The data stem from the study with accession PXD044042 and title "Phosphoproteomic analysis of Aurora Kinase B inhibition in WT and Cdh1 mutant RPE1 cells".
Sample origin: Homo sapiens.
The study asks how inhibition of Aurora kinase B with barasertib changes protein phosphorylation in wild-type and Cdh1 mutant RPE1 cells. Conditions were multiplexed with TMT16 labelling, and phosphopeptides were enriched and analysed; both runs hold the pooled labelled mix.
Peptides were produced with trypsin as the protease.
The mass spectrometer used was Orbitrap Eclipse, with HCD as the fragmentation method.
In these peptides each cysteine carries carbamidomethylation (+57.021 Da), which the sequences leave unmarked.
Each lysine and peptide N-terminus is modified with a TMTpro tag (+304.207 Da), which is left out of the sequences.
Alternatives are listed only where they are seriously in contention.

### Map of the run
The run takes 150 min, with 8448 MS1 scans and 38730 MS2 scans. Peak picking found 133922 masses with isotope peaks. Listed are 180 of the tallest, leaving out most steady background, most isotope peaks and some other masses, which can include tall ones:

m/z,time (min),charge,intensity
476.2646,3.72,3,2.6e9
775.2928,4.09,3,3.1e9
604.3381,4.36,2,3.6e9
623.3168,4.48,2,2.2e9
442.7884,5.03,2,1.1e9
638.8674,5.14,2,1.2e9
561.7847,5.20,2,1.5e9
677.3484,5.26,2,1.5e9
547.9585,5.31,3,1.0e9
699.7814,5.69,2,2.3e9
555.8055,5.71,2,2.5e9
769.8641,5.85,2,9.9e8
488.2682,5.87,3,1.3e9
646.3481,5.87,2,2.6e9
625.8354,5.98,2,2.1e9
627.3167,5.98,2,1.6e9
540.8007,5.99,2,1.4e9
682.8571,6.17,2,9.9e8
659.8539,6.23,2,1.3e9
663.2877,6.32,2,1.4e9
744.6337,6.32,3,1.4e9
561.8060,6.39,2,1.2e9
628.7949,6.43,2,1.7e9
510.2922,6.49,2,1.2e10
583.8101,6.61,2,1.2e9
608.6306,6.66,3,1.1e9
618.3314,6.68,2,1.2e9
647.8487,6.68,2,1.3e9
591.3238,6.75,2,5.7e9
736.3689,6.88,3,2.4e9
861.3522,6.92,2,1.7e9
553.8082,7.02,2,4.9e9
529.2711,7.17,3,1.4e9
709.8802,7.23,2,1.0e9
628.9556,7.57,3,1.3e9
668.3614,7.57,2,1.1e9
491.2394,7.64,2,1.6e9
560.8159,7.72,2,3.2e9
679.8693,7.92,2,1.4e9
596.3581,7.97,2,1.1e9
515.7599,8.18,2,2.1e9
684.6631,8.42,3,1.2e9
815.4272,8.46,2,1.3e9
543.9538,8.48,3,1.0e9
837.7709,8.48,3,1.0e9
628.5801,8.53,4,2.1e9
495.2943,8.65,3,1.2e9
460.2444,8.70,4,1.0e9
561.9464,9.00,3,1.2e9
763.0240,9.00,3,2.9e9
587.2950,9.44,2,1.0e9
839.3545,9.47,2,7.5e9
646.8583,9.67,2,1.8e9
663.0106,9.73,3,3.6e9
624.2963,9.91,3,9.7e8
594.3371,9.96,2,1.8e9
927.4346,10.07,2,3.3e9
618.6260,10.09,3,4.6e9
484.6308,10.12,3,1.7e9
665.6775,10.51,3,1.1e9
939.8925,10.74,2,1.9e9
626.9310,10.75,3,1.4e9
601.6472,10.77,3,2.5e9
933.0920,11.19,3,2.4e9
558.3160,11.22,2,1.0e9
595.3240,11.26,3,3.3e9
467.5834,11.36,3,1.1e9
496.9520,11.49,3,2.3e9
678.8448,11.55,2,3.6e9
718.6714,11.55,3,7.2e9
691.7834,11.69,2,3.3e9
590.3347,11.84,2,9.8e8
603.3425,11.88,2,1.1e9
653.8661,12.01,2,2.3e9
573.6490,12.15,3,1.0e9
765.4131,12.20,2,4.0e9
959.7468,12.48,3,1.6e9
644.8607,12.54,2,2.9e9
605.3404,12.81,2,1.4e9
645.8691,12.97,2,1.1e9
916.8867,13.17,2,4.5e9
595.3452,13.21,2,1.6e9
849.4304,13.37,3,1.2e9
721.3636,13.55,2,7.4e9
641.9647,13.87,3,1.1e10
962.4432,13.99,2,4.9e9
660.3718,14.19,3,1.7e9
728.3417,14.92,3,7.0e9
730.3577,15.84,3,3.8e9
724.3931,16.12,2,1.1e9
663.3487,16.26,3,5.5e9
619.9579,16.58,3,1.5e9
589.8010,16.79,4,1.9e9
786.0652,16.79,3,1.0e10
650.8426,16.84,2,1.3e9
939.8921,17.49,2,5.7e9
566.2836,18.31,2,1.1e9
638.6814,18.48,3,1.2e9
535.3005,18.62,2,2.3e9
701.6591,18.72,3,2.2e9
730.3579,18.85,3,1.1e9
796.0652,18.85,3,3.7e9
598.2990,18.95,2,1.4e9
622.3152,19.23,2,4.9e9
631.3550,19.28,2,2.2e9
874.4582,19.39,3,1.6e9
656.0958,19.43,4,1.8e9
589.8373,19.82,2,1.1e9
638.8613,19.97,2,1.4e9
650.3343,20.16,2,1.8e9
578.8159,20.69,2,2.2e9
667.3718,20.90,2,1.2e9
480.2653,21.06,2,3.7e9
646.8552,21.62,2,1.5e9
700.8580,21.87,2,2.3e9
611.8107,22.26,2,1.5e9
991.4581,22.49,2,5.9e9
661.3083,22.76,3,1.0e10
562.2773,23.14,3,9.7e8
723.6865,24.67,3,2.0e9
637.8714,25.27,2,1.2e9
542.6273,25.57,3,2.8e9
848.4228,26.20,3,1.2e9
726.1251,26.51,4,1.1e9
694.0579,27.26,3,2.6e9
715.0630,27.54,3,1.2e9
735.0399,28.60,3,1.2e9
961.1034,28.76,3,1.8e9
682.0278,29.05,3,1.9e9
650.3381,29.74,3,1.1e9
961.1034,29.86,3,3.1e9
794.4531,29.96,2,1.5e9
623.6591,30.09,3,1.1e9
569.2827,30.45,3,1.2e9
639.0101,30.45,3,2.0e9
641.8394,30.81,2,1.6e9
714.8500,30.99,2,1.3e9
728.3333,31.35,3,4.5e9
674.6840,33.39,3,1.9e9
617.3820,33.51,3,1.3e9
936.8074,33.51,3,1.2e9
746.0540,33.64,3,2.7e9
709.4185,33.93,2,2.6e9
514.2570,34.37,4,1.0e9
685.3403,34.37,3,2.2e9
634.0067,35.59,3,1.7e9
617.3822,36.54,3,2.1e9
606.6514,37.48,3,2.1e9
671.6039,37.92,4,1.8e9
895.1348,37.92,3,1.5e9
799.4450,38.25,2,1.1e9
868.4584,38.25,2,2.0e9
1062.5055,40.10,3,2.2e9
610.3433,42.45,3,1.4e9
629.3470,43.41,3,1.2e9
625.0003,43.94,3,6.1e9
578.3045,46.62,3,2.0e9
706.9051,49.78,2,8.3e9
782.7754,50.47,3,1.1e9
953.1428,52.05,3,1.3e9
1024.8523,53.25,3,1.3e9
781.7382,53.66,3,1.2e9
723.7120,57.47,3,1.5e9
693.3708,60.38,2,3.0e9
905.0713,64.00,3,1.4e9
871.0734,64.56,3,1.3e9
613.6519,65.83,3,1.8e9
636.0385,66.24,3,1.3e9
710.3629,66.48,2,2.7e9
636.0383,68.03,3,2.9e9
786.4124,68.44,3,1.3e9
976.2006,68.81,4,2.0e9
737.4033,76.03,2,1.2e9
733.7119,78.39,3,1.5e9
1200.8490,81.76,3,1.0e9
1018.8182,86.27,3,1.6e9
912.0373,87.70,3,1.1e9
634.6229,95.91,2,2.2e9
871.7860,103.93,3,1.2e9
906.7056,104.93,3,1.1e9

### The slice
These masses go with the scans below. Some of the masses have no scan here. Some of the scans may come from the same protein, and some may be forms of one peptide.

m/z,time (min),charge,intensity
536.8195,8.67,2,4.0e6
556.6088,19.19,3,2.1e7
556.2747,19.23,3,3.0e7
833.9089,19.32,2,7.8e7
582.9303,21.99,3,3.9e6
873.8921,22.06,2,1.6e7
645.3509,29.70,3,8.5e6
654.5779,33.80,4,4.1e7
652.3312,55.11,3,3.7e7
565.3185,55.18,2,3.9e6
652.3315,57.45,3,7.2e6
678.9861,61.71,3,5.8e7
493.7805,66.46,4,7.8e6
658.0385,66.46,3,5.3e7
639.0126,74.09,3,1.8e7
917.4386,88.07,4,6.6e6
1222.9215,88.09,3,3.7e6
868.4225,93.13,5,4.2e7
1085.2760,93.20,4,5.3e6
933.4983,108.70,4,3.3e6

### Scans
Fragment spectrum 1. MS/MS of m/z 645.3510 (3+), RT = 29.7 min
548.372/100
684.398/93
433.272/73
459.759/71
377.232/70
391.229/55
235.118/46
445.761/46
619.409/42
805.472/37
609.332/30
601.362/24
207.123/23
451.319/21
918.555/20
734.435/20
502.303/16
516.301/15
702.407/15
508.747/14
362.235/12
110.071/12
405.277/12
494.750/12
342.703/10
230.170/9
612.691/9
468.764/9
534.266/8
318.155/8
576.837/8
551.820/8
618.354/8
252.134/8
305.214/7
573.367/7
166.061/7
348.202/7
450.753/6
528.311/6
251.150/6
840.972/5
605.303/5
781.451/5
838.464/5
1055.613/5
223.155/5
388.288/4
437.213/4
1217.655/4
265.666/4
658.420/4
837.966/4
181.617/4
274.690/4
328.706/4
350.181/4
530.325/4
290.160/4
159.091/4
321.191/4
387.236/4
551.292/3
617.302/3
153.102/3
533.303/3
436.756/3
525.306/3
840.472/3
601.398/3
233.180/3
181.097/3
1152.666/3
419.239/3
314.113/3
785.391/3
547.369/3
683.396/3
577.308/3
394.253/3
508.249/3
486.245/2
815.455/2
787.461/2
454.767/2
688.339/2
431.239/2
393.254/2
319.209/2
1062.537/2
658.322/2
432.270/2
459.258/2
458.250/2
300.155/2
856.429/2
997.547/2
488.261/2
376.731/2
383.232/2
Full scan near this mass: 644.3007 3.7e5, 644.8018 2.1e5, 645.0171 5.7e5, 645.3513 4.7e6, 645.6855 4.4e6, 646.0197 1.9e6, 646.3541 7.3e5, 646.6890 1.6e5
Fragment assignments: imm H 110.071, int PH-CO 207.123, int HL-CO 223.155, int PH 235.118, int HL 251.150, y2²⁺ 274.690, int LAD 300.155, tag ion 305.214, int PHL 348.202, b1 362.235, a2 405.277, int PHLA 419.239, b2 433.272, int HLAD 437.213, y1 451.319, b7-H3PO4²⁺ 459.759, b7²⁺ 508.747, b8-H3PO4²⁺ 516.301, y7²⁺ 528.311, b3 530.325, int PHLAD 534.266, y2 548.372, b9-H3PO4²⁺ 551.820, a4 573.367, y8²⁺ 576.837, b4 601.362, y3-H2O 601.398, int PHLADA 605.303, b10-H3PO4²⁺ 609.332, parent-H3PO4³⁺ 612.691, y9-H3PO4²⁺ 618.354, y3 619.409, b10²⁺ 658.322, b5-H3PO4 684.398, y11-H3PO4²⁺ 702.407, y4 734.435, b6-H3PO4 781.451, y5-H2O 787.461, y5 805.472, y6 918.555, y7 1055.613, y8 1152.666, b10-H3PO4 1217.655
Leading candidate: GAPAT[Phospho]PHLADAPK
Probability correct: 99%

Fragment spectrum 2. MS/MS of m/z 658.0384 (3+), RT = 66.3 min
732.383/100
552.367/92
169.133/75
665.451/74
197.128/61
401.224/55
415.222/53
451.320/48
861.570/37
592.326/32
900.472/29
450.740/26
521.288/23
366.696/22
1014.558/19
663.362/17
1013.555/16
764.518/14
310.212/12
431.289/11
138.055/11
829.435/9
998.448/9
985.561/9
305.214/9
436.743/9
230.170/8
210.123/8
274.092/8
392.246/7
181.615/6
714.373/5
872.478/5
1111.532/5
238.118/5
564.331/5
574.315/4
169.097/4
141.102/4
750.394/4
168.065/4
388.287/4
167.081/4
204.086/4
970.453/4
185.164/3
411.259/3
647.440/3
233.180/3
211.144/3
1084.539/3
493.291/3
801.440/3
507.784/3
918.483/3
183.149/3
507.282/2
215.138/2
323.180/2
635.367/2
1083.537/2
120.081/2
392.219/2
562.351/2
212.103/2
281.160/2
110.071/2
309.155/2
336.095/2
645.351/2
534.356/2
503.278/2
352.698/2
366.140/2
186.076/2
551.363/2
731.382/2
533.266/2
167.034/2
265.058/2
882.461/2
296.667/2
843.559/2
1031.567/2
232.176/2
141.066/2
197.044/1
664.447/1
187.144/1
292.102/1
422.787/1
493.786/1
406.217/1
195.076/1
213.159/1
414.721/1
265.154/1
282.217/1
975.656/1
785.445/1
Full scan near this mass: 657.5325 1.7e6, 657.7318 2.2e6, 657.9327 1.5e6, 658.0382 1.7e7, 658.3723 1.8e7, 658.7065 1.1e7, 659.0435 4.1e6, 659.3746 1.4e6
Fragment assignments: int PA-CO 141.102, int PA 169.097, int PV-CO 169.133, int LP-CO 183.149, int VI-CO 185.164, int IT-CO 187.144, int PV 197.128, int LP 211.144, int VI 213.159, int IT 215.138, int S[Phospho]P 265.058, tag ion 305.214, int LPV 310.212, int AS[Phospho]P 336.095, b1 392.246, int PVIT 411.259, y5²⁺ 431.289, y1 451.320, a2 493.291, b2-H2O 503.278, b2 521.288, y2-H2O 534.356, y2 552.367, a3 564.331, b3-H2O 574.315, b3 592.326, a4 635.367, b4-H2O 645.351, y3-H2O 647.440, b4 663.362, y3 665.451, b5-H3PO4 732.383, y4 764.518, b6-H3PO4 829.435, y5-H2O 843.559, y5 861.570, b7-H3PO4 900.472, a7 970.453, b7 998.448, b8-H3PO4 1013.555, b8-H3PO4 iso1 1014.558, a8 1083.537, b8 1111.532
Leading candidate: SEAAS[Phospho]PALPVITK
Probability correct: 99%

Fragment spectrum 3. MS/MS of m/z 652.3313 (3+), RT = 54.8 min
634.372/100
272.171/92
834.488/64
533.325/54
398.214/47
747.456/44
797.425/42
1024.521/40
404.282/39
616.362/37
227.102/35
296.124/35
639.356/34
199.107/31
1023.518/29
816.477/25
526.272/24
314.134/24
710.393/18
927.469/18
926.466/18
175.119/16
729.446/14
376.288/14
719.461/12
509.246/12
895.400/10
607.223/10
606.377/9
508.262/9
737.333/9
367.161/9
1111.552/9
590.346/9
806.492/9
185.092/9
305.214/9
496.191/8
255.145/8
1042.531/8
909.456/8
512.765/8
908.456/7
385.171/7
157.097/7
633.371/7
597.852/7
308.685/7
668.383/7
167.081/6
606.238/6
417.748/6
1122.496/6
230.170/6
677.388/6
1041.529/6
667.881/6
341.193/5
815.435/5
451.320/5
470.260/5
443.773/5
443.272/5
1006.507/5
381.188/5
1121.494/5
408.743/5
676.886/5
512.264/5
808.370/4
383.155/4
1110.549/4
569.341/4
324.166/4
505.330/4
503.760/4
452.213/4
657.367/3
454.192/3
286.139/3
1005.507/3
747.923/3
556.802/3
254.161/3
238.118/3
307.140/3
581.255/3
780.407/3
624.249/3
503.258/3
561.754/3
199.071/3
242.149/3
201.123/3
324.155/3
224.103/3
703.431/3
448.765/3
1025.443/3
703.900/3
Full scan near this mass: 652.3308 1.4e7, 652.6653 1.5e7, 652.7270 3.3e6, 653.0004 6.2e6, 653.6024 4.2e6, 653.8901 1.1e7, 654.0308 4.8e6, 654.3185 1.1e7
Fragment assignments: int SP-CO 157.097, int SP-H2O 167.081, y1 175.119, int SP 185.092, int PE-CO 199.107, int LS 201.123, int PE 227.102, int LQ 242.149, y2-H2O 254.161, y2-NH3 255.145, y2 272.171, int SPE-H2O 296.124, tag ion 305.214, int SPE 314.134, y3-H3PO4 341.193, a1 376.288, int PESA 385.171, y4-H3PO4 398.214, b1 404.282, y4 496.191, a2 505.330, y10-H3PO4²⁺ 512.264, y5-H3PO4 526.272, b2 533.325, y5-H2O 606.238, a3 606.377, y5-NH3 607.223, b3-H2O 616.362, y5 624.249, b3 634.372, y6-H3PO4 639.356, y7-H3PO4 710.393, a4 719.461, b4-H2O 729.446, y6 737.333, b4 747.456, y8-H3PO4 797.425, a5 806.492, y7 808.370, b5-H2O 816.477, b5 834.488, y8 895.400, y9-H3PO4 926.466, y9-H3PO4 iso1 927.469, y10-H3PO4 1023.518, y11-H3PO4 1110.549, y10 1121.494, y10 iso1 1122.496
Leading candidate: VETLSPESALQGS[Phospho]PR
Probability correct: 99%

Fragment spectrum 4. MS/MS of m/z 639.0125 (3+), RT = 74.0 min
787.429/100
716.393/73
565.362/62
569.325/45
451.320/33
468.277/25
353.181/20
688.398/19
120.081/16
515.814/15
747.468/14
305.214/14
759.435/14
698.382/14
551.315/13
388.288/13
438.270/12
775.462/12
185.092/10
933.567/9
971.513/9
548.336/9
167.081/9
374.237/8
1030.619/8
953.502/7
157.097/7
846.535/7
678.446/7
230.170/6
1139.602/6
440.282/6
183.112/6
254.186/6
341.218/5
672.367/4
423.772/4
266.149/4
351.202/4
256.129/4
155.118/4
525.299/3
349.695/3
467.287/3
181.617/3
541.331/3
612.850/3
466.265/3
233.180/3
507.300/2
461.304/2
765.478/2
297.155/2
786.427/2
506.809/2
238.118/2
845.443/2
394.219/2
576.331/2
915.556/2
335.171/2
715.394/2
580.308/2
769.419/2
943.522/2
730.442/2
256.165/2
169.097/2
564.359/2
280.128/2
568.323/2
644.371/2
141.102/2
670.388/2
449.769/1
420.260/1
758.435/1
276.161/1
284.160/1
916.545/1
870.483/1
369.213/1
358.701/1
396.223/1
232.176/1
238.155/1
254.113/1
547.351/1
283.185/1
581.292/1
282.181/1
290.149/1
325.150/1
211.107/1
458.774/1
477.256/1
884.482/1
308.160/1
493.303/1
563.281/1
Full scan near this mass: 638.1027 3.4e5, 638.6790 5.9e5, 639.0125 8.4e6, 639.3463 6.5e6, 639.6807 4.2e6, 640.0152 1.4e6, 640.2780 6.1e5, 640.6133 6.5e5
Fragment assignments: imm F 120.081, int AP-CO 141.102, int PS-CO 157.097, int PS-H2O 167.081, int AP 169.097, int PS 185.092, int APS-H2O 238.118, int APS 256.129, int PSV-H2O 266.149, y2²⁺ 283.185, int PSV 284.160, tag ion 305.214, y4-H3PO4²⁺ 374.237, y5-H3PO4²⁺ 423.772, a1 440.282, y1 451.320, y6-H3PO4²⁺ 467.287, b1 468.277, y7-H3PO4²⁺ 515.814, a2 541.331, y2-H2O 547.351, y2-NH3 548.336, b2-H2O 551.315, y2 565.362, b2 569.325, y3 678.446, a3 688.398, b3-H2O 698.382, b3 716.393, y4-H3PO4 747.468, a4 759.435, b4-H2O 769.419, b4 787.429, y4 845.443, y5-H3PO4 846.535, b5 884.482, y6-H3PO4 933.567, a6 943.522, b6-H2O 953.502, b6 971.513, y7-H3PO4 1030.619, b8-H3PO4 1139.602
Leading candidate: YTFAPSVS[Phospho]LNK
Probability correct: 99%

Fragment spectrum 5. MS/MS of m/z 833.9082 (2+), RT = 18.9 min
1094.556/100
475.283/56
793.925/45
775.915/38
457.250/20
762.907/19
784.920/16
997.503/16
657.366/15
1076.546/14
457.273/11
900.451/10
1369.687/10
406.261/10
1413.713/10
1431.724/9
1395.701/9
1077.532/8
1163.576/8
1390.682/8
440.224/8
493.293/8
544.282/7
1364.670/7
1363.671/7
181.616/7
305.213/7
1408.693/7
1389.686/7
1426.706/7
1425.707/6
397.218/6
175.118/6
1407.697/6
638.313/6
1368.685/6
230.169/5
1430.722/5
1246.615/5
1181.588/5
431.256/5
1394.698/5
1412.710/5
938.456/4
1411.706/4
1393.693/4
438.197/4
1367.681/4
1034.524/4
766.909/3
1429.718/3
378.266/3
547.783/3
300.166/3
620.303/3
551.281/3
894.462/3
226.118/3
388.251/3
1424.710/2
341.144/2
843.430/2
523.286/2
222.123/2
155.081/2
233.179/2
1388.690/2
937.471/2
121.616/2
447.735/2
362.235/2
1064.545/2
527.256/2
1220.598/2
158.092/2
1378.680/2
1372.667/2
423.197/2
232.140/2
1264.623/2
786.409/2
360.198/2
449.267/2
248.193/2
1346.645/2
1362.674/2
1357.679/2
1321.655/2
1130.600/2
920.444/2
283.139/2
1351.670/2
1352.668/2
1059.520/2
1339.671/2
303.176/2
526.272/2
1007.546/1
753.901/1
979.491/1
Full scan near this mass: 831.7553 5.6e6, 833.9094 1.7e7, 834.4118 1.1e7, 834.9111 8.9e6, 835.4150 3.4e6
Fragment assignments: int PG 155.081, y1-NH3 158.092, y1 175.118, int PGA 226.118, y2 232.140, int PGAG 283.139, y3 303.176, tag ion 305.213, int PGGE 341.144, y4 360.198, a1 378.266, b1 406.261, int PPGGE 438.197, y5-NH3 440.224, y5 457.250, b2-H3PO4 475.283, y6-H2O 526.272, y6-NH3 527.256, y6 544.282, y12²⁺ 547.783, int PPGGEL 551.281, y7 657.366, parent-H3PO4²⁺ 784.920, y8 786.409, y9 843.430, y10 900.451, y11-H2O 979.491, y11 997.503, y12-H2O 1076.546, y12-NH3 1077.532, y12 1094.556, y13-H3PO4 1163.576
Leading candidate: TS[Phospho]PPGGELSPGAGR
Probability correct: 98%

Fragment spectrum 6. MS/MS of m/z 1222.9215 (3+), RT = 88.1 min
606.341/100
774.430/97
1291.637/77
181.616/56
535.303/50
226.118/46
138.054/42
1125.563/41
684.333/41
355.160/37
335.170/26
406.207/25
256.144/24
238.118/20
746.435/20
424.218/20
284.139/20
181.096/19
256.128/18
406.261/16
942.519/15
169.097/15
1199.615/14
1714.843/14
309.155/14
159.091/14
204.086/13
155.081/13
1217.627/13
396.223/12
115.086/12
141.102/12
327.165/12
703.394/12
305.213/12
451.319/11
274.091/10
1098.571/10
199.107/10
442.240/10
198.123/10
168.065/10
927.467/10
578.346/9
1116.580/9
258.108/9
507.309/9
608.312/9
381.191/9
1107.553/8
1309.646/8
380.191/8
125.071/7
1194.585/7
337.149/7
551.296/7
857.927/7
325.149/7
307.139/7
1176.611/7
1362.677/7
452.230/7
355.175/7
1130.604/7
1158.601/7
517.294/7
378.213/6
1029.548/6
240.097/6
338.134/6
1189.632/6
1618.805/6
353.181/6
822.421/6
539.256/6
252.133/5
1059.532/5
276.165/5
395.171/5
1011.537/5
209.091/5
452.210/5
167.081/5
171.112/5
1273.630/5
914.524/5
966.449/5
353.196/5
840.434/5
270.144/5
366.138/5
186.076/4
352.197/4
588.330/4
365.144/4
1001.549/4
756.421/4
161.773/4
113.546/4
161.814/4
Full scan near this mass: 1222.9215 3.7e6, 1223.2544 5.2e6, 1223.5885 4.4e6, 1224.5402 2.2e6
Fragment assignments: int AP-CO 141.102, int PG 155.081, imm W 159.091, int AP 169.097, int AV 171.112, int TP-H2O 181.096, int PQ-CO 198.123, int TP 199.107, int PQ 226.118, int PAS-H2O 238.118, int QE-H2O 240.097, int PGP 252.133, int PAS 256.128, int PW-CO 256.144, int QE 258.108, int PTA 270.144, int PW 284.139, tag ion 305.213, int TPQ-H2O 309.155, int TPQ 327.165, int PQE-H2O 337.149, int PGPT 353.181, int PQE 355.160, int PWA 355.175, int PWP 381.191, b1 406.261, int PAPAS 424.218, int PTSR 442.240, int PQEP 452.210, int PPWA 452.230, a2 507.309, b2-H2O 517.294, b2 535.303, int PPWAV 551.296, a3 578.346, b3-H2O 588.330, b3 606.341, y6 684.333, b4 703.394, a5 746.435, b5-H2O 756.421, b5 774.430, y7-H2O 822.421, y7 840.434, y17-H3PO4²⁺ 857.927, a7 914.524, y8 927.467, b7 942.519, a8 1001.549, b8-H2O 1011.537, b8 1029.548, b9-H2O 1098.571, y10-H2O 1107.553, b9 1116.580, y10 1125.563, a10 1189.632, y11-H3PO4 1194.585, b10-H2O 1199.615, b10 1217.627, y12-H3PO4 1291.637, y13-H3PO4 1362.677, y17-H3PO4 1714.843
Leading candidate: TEAPAPASSTPQEPWPGPTAPS[Phospho]PTSRPPWAVD
Probability correct: 98%

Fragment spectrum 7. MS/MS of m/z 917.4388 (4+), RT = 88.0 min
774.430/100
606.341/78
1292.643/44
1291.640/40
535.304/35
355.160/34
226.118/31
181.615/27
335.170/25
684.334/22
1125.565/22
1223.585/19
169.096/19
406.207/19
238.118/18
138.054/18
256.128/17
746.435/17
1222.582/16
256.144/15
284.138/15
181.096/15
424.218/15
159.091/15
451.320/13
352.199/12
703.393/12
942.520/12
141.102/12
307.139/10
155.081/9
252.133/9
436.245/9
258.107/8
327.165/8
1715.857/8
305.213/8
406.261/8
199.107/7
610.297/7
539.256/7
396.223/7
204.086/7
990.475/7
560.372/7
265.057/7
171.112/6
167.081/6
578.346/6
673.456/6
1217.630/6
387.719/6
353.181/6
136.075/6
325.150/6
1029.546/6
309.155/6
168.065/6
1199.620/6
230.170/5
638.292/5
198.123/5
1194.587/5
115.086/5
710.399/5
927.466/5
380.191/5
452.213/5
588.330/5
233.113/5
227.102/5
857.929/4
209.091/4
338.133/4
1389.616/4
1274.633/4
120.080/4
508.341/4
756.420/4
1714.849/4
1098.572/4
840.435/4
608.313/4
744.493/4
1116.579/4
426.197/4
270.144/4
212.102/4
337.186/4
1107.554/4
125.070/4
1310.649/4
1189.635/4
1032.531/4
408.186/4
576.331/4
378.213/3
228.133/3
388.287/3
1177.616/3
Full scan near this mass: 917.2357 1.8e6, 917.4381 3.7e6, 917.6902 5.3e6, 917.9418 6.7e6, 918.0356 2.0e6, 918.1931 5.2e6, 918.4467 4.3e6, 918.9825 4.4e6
The same neutral mass as scan 6, in a different charge state and at about the same time. Recurring here: scan 6's b7, b8, b9, b10, y6, y7, y8 and y10.
Fragment assignments: imm W 159.091, y2 233.113, int PAS-H2O 238.118, int PGP 252.133, int PAS 256.128, int PTA 270.144, tag ion 305.213, int TPQ-H2O 309.155, int TPQ 327.165, int APAP 337.186, int PGPT 353.181, int PQE 355.160, b1 406.261, int PAPAS 424.218, int PQEP 452.213, b2 535.304, a3 578.346, b3-H2O 588.330, b3 606.341, int PQEPW 638.292, y6 684.334, b4 703.393, a5 746.435, b5-H2O 756.420, b5 774.430, y7 840.435, y17-H3PO4²⁺ 857.929, y8 927.466, b7 942.520, b8 1029.546, b9-H2O 1098.572, y10-H2O 1107.554, b9 1116.579, y10 1125.565, a10 1189.635, y11-H3PO4 1194.587, b10-H2O 1199.620, b10 1217.630, y12-H3PO4 1291.640, y12-H3PO4 iso1 1292.643, y12 1389.616, y17-H3PO4 1714.849
Leading candidate: TEAPAPASSTPQEPWPGPTAPS[Phospho]PTSRPPWAVD
Probability correct: 99%

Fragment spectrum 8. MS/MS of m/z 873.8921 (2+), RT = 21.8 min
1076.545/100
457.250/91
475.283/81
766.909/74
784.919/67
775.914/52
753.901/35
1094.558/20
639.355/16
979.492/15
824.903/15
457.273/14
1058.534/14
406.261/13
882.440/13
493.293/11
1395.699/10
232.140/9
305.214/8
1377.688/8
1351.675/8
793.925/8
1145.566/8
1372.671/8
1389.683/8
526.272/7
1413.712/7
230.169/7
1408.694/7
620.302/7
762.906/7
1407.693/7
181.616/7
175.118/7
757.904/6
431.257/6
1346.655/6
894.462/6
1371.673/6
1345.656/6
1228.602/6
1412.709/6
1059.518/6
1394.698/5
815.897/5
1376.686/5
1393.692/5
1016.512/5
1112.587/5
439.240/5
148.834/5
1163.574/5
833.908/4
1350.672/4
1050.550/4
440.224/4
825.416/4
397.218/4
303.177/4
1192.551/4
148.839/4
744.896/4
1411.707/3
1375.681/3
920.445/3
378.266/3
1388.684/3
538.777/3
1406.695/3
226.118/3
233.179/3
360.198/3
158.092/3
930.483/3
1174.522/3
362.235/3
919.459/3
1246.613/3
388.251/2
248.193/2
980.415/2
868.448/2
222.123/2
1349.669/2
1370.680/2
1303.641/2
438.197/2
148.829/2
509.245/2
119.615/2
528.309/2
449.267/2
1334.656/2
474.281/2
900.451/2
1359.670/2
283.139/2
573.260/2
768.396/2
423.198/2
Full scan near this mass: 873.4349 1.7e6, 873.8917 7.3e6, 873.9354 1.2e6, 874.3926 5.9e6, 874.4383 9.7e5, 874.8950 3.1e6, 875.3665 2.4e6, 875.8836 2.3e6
Against scan 5, this peptide measures about 79.97 Da heavier. The peaks in common include scan 5's b1, y1, y2, y3, y4 and y5. Shifted by that mass: scan 5's y10 to 980.415, y12 to 1174.522.
Fragment assignments: y1-NH3 158.092, y1 175.118, int PGA 226.118, y2 232.140, int PGAG 283.139, y3 303.177, tag ion 305.214, y4 360.198, a1 378.266, b1 406.261, int PPGGE 438.197, y5-NH3 440.224, y5 457.250, b2-H3PO4 475.283, y6-H3PO4 526.272, y12-H3PO4²⁺ 538.777, b2 573.260, y7-H3PO4 639.355, y8-H3PO4 768.396, parent-H3PO4²⁺ 824.903, y9-H3PO4 825.416, y10-H3PO4 882.440, y11-H3PO4 979.492, y10 980.415, y12-H3PO4 1076.545, y12 1174.522, b9-H3PO4 1192.551
Leading candidate: TS[Phospho]PPGGELS[Phospho]PGAGR
Probability correct: 98%

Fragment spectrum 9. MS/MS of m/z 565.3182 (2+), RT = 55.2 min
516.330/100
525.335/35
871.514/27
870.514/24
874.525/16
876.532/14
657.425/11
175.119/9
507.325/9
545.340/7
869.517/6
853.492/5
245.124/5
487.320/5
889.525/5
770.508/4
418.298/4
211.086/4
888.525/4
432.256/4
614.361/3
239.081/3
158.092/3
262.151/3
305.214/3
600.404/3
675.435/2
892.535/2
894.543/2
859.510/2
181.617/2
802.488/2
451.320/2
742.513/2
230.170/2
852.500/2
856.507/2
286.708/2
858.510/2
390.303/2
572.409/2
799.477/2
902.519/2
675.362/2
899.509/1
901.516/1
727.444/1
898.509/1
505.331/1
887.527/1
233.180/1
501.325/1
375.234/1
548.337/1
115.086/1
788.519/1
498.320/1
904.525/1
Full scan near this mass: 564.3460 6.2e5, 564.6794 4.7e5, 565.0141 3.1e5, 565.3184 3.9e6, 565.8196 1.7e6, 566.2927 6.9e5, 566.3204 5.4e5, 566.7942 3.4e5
Fragment assignments: y1-NH3 158.092, y1 175.119, y2-NH3 245.124, y2 262.151, tag ion 305.214, y3 375.234, a1 390.303, b1 418.298, y4 432.256, b2-H3PO4 487.320, parent-H3PO4²⁺ 516.330, y5 545.340, b3-H3PO4 600.404, y6-H3PO4 614.361, b4-H3PO4 657.425, b5-H3PO4 770.508
Leading candidate: LS[Phospho]LGLSR
Probability correct: 90%
Alternative assignments: IS[Phospho]LGISR, probability 10%

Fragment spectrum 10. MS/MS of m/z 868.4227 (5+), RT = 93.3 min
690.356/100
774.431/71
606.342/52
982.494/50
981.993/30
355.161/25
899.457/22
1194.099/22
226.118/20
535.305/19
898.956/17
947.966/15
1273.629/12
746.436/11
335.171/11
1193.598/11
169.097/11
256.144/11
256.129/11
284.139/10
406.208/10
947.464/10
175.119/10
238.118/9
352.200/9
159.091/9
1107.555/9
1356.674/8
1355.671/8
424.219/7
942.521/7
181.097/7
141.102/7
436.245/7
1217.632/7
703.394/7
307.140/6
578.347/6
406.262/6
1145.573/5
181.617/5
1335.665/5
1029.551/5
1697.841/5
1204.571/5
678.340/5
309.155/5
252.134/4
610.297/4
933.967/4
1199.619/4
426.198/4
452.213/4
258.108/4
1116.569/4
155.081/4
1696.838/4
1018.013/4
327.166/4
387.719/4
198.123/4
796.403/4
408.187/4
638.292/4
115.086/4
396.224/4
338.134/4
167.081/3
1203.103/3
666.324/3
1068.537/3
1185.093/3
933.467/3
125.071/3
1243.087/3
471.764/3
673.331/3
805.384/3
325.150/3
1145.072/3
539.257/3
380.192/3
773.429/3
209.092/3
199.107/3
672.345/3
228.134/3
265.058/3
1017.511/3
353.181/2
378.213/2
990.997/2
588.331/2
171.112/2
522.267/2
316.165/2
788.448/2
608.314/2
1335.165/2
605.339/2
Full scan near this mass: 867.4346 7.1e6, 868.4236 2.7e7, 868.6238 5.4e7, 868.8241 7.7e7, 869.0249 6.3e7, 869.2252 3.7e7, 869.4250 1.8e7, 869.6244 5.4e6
Compared with scan 6, the neutral mass is about 671.33 Da heavier. Shared peaks include scan 6's b1, b2, b3, b4, b5, b7, b8 and b10. Moved by the same mass: that scan's y6 to 1355.671 (y12 here).
Fragment assignments: int AP-CO 141.102, int PG 155.081, imm W 159.091, int AP 169.097, int AV 171.112, y1 175.119, int TP-H2O 181.097, int PQ-CO 198.123, int TP 199.107, int PQ 226.118, int PAS-H2O 238.118, int PGP 252.134, int PAS 256.129, int PW-CO 256.144, int QE 258.108, int PS[Phospho] 265.058, int PW 284.139, int TPQ-H2O 309.155, int PAF 316.165, int TPQ 327.166, int PGPT 353.181, int PQE 355.161, b1 406.262, int PAPAS 424.219, int PQEP 452.213, y4 522.267, b2 535.305, a3 578.347, b3-H2O 588.331, b3 606.342, int PQEPW 638.292, int PPWAVD 666.324, y6-H2O 672.345, y6-NH3 673.331, y12²⁺ 678.340, y6 690.356, b4 703.394, a5 746.436, b5 774.431, y7 805.384, y16²⁺ 898.956, y16²⁺ iso1 899.457, y17-H3PO4²⁺ 933.467, y17-H3PO4²⁺ iso1 933.967, b7 942.521, y18-H3PO4²⁺ 981.993, y18-H3PO4²⁺ iso1 982.494, y19-H3PO4²⁺ 1017.511, y19-H3PO4²⁺ iso1 1018.013, b8 1029.551, y22-H3PO4²⁺ 1145.072, y22-H3PO4²⁺ iso1 1145.573, y23-H3PO4²⁺ 1193.598, y23-H3PO4²⁺ iso1 1194.099, b10-H2O 1199.619, b10 1217.632, y25-H3PO4²⁺ 1335.165, y25-H3PO4²⁺ iso1 1335.665, y12 1355.671, y12 iso1 1356.674
Leading candidate: TEAPAPASSTPQEPWPGPTAPS[Phospho]PTSRPPWAVDPAFAER
Probability correct: 98%

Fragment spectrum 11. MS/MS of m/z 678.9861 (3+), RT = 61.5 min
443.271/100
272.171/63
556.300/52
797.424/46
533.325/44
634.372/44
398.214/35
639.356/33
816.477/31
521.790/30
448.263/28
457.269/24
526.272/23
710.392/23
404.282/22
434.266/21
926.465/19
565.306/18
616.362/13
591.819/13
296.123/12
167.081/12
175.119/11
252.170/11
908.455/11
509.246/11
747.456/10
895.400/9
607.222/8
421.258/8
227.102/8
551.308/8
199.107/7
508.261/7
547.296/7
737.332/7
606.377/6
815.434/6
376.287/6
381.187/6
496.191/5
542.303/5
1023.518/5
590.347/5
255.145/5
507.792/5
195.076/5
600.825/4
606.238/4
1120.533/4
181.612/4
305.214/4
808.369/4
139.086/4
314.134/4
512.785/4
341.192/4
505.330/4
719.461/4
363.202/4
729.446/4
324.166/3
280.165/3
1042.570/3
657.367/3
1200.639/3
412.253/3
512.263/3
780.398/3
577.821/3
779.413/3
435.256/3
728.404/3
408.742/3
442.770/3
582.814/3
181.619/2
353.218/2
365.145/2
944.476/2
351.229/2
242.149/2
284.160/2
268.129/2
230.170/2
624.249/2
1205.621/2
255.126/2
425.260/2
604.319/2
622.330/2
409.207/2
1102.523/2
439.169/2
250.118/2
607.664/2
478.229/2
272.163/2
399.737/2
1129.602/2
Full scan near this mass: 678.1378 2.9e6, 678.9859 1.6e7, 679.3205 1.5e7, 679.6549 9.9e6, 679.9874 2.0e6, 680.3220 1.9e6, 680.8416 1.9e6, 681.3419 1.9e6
Against scan 3, the neutral mass is about 79.96 Da heavier. The peaks in common include scan 3's b4, y1, y2, y4, y5, y6, y7 and y8.
Fragment assignments: y1 175.119, int PE-CO 199.107, int PE 227.102, int LQ 242.149, y2-NH3 255.145, int SAL 272.163, y2 272.171, int PES-H2O 296.123, tag ion 305.214, int PES 314.134, y3-H3PO4 341.192, a1 376.287, y4-H3PO4 398.214, b1 404.282, y3 439.169, y4 496.191, a2 505.330, y10-H3PO4²⁺ 512.263, y5-H3PO4 526.272, b2 533.325, y5-H2O 606.238, a3 606.377, y5-NH3 607.222, b3-H2O 616.362, y5 624.249, b3 634.372, y6-H3PO4 639.356, y7-H3PO4 710.392, a4 719.461, b4-H2O 729.446, y6 737.332, b4 747.456, y8-H3PO4 797.424, y7 808.369, b5-H3PO4 816.477, y8 895.400, y9-H3PO4 926.465, y10-H3PO4 1023.518, b7-H3PO4 1042.570, b8-H3PO4 1129.602, b9-H3PO4 1200.639
Leading candidate: VETLS[Phospho]PESALQGS[Phospho]PR
Probability correct: 99%

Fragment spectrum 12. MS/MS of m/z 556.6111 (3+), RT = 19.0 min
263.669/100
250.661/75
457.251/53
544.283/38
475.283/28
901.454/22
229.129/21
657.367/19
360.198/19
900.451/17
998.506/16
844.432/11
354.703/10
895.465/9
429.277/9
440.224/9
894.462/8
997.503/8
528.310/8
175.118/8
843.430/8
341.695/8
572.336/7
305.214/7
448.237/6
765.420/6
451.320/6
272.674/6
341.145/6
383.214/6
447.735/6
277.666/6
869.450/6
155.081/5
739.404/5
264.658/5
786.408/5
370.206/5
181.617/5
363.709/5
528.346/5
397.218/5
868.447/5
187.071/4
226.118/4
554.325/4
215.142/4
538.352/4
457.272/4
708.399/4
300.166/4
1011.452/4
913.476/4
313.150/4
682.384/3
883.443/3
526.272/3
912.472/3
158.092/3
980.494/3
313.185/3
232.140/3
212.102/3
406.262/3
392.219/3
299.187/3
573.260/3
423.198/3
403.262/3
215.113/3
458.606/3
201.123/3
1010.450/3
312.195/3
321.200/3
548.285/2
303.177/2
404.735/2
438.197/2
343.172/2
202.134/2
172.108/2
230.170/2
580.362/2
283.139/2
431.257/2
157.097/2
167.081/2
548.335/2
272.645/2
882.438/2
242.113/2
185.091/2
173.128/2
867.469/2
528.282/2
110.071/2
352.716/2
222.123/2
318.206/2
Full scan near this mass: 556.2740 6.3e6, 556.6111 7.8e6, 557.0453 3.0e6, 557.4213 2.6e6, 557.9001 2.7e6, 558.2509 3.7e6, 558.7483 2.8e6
Fragment assignments: y1-NH3 158.092, y1 175.118, int PGG 212.102, y2-NH3 215.113, int PGA 226.118, y5²⁺ 229.129, y2 232.140, int SPG 242.113, y6²⁺ 272.645, int PGAG 283.139, y3 303.177, tag ion 305.214, int SPGA 313.150, int PGGE 341.145, y4-NH3 343.172, y4 360.198, b1 406.262, int PPGGE 438.197, y5-NH3 440.224, y5 457.251, b2-H3PO4 475.283, y6-H2O 526.272, y6 544.283, b3-H3PO4 572.336, b2 573.260, y7 657.367, y8 786.408, y9 843.430, y9 iso1 844.432, y10-H2O 882.438, y10-H2O iso1 883.443, y10 900.451, y10 iso1 901.454, b7-H3PO4 912.472, b7-H3PO4 iso1 913.476, y11 997.503, y11 iso1 998.506, b7 1010.450, b7 iso1 1011.452
Leading candidate: TS[Phospho]PPGGELSPGAGR at M+1
Probability correct: 98%

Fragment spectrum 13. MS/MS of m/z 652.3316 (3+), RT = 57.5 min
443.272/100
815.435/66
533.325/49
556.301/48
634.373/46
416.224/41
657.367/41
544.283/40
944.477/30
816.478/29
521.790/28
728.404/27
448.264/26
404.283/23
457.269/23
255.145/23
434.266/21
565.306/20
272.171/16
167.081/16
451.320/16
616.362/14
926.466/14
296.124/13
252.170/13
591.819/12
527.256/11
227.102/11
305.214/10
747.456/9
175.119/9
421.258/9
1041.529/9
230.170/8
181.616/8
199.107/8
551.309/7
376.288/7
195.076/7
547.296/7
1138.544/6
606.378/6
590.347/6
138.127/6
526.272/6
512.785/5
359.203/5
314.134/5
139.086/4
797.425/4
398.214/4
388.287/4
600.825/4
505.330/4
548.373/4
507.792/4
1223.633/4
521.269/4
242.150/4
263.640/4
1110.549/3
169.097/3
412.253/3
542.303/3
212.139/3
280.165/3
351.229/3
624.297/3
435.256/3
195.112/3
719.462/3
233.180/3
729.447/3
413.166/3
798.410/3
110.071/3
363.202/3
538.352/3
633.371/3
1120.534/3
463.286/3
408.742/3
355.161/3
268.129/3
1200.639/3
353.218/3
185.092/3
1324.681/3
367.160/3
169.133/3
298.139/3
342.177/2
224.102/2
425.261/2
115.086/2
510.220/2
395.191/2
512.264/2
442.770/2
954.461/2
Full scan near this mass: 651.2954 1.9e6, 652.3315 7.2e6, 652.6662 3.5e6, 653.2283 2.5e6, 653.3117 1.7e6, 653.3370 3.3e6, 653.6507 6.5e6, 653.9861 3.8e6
Same precursor as scan 3, but 3 min later. A modification may sit on another residue here, which would move the fragments between the two sites. The peaks in common include scan 3's b1, b2, b3, b4, y1 and y2.
Fragment assignments: int SP-H2O 167.081, y1 175.119, int SP 185.092, int PE-CO 199.107, int PE 227.102, int LQ 242.150, y2-NH3 255.145, y5-H2O²⁺ 263.640, y2 272.171, int PES-H2O 296.124, tag ion 305.214, int PES 314.134, y3-NH3 342.177, y3 359.203, a1 376.288, y4-H2O 398.214, b1 404.283, y4 416.224, a2 505.330, y10-H2O²⁺ 512.264, y10²⁺ 521.269, y5-H2O 526.272, y5-NH3 527.256, b2 533.325, y5 544.283, a3 606.378, b3-H2O 616.362, b3 634.373, y6 657.367, a4 719.462, y7 728.404, b4-H2O 729.447, b4 747.456, y8-H2O 797.425, y8-NH3 798.410, y8 815.435, b5-H3PO4 816.478, y9-H2O 926.466, y9 944.477, y10 1041.529, y11-H3PO4 1110.549, b9-H3PO4 1200.639, y12-H3PO4 1223.633, y13-H3PO4 1324.681
Leading candidate: VETLS[Phospho]PESALQGSPR
Probability correct: 99%

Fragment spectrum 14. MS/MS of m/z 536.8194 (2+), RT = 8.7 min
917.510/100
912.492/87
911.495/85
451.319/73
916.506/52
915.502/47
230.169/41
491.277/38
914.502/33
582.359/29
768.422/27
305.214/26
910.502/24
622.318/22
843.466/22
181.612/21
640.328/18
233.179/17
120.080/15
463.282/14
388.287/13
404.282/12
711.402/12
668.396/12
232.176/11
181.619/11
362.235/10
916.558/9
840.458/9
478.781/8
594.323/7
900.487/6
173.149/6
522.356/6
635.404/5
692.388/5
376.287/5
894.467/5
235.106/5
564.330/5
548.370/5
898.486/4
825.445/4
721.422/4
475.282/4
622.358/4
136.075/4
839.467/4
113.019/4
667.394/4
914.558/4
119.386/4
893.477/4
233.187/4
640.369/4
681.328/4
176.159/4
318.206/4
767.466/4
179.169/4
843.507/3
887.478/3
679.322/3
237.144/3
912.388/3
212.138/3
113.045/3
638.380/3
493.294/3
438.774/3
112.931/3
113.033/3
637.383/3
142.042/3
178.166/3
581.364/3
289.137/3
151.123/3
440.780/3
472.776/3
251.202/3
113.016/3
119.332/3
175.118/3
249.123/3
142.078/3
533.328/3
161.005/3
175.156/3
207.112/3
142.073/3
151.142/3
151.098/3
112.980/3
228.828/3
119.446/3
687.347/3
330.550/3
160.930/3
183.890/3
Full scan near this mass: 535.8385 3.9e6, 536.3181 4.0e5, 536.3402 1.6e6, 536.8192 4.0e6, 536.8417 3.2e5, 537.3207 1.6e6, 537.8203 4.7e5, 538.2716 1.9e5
Fragment assignments: -
Leading candidate: no confident match

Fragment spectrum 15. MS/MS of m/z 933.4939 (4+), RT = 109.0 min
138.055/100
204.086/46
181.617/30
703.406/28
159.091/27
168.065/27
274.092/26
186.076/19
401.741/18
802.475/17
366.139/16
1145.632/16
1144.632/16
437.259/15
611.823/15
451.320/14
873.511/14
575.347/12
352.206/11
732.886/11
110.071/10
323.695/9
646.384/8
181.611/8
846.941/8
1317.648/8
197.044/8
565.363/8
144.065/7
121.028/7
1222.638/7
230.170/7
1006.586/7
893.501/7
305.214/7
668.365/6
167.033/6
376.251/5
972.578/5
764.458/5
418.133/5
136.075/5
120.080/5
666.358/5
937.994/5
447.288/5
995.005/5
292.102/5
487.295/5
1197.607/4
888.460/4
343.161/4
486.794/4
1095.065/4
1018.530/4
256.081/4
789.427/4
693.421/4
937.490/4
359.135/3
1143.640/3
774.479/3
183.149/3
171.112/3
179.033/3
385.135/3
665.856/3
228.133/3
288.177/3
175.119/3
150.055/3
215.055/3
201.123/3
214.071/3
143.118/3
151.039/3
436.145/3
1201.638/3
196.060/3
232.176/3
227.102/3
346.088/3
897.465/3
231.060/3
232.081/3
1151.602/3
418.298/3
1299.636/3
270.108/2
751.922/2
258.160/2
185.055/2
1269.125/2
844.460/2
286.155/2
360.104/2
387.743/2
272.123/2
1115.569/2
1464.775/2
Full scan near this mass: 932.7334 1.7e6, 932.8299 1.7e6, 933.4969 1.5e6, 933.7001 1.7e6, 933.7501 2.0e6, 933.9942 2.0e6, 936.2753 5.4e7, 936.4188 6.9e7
Fragment assignments: imm H 110.071, imm W 159.091, int AGV 228.133, int VGD 272.123, tag ion 305.214, int AVGD 343.161, int GDW 359.135, b1 376.251, b2 447.288, y1 451.320, y2 565.363, b3 575.347, b4 646.384, y3 693.421, b5 703.406, y4 764.458, a6 774.479, b6 802.475, b7 873.511, y5 893.501, y15²⁺ 937.490, y15²⁺ iso1 937.994, b8 972.578, y16²⁺ 995.005, y6 1006.586, y7 1143.640, b10 1144.632, b10 iso1 1145.632, y19²⁺ 1151.602
Leading candidate: AAQAGVAVGDWVLSIDGEN[Deamidated]AGSLTHIEAQNK
Probability correct: 90%

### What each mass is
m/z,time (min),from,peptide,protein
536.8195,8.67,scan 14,unknown,-
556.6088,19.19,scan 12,TS[Phospho]PPGGELSPGAGR at M+1,FOXC2
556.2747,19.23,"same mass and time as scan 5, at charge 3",TS[Phospho]PPGGELSPGAGR,FOXC2
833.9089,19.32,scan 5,TS[Phospho]PPGGELSPGAGR,FOXC2
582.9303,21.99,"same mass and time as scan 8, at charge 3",TS[Phospho]PPGGELS[Phospho]PGAGR,FOXC2
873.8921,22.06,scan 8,TS[Phospho]PPGGELS[Phospho]PGAGR,FOXC2
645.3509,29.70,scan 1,GAPAT[Phospho]PHLADAPK,FOXC2
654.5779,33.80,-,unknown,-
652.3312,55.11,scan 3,VETLSPESALQGS[Phospho]PR,FOXC2
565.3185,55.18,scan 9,LS[Phospho]LGLSR,PDLIM7 (or a close relative)
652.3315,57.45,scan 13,VETLS[Phospho]PESALQGSPR,FOXC2
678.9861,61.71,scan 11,VETLS[Phospho]PESALQGS[Phospho]PR,FOXC2
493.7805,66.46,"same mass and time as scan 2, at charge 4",SEAAS[Phospho]PALPVITK,FOXC2
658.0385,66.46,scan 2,SEAAS[Phospho]PALPVITK,FOXC2
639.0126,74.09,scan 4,YTFAPSVS[Phospho]LNK,PDLIM7
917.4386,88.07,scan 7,TEAPAPASSTPQEPWPGPTAPS[Phospho]PTSRPPWAVD,PDLIM7
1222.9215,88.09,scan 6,TEAPAPASSTPQEPWPGPTAPS[Phospho]PTSRPPWAVD,PDLIM7
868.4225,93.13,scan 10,TEAPAPASSTPQEPWPGPTAPS[Phospho]PTSRPPWAVDPAFAER,PDLIM7
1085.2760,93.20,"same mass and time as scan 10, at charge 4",TEAPAPASSTPQEPWPGPTAPS[Phospho]PTSRPPWAVDPAFAER,PDLIM7
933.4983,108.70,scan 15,AAQAGVAVGDWVLSIDGEN[Deamidated]AGSLTHIEAQNK,PDLIM7

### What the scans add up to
- Scans 1, 2, 3, 5, 8, 11, 12 and 13: 4 peptides of Forkhead box protein C2 (FOXC2, Q99958). These scans cover residues 193-205, 215-242 and 280-293 of its 501 residues.
- Scans 4, 6, 7, 9, 10 and 15: 5 peptides of PDZ and LIM domain protein 7 (PDLIM7, Q9NR12). These scans cover residues 39-69, 77-83, 104-114 and 196-233 of its 457 residues. 1 of the peptides could also come from a close relative.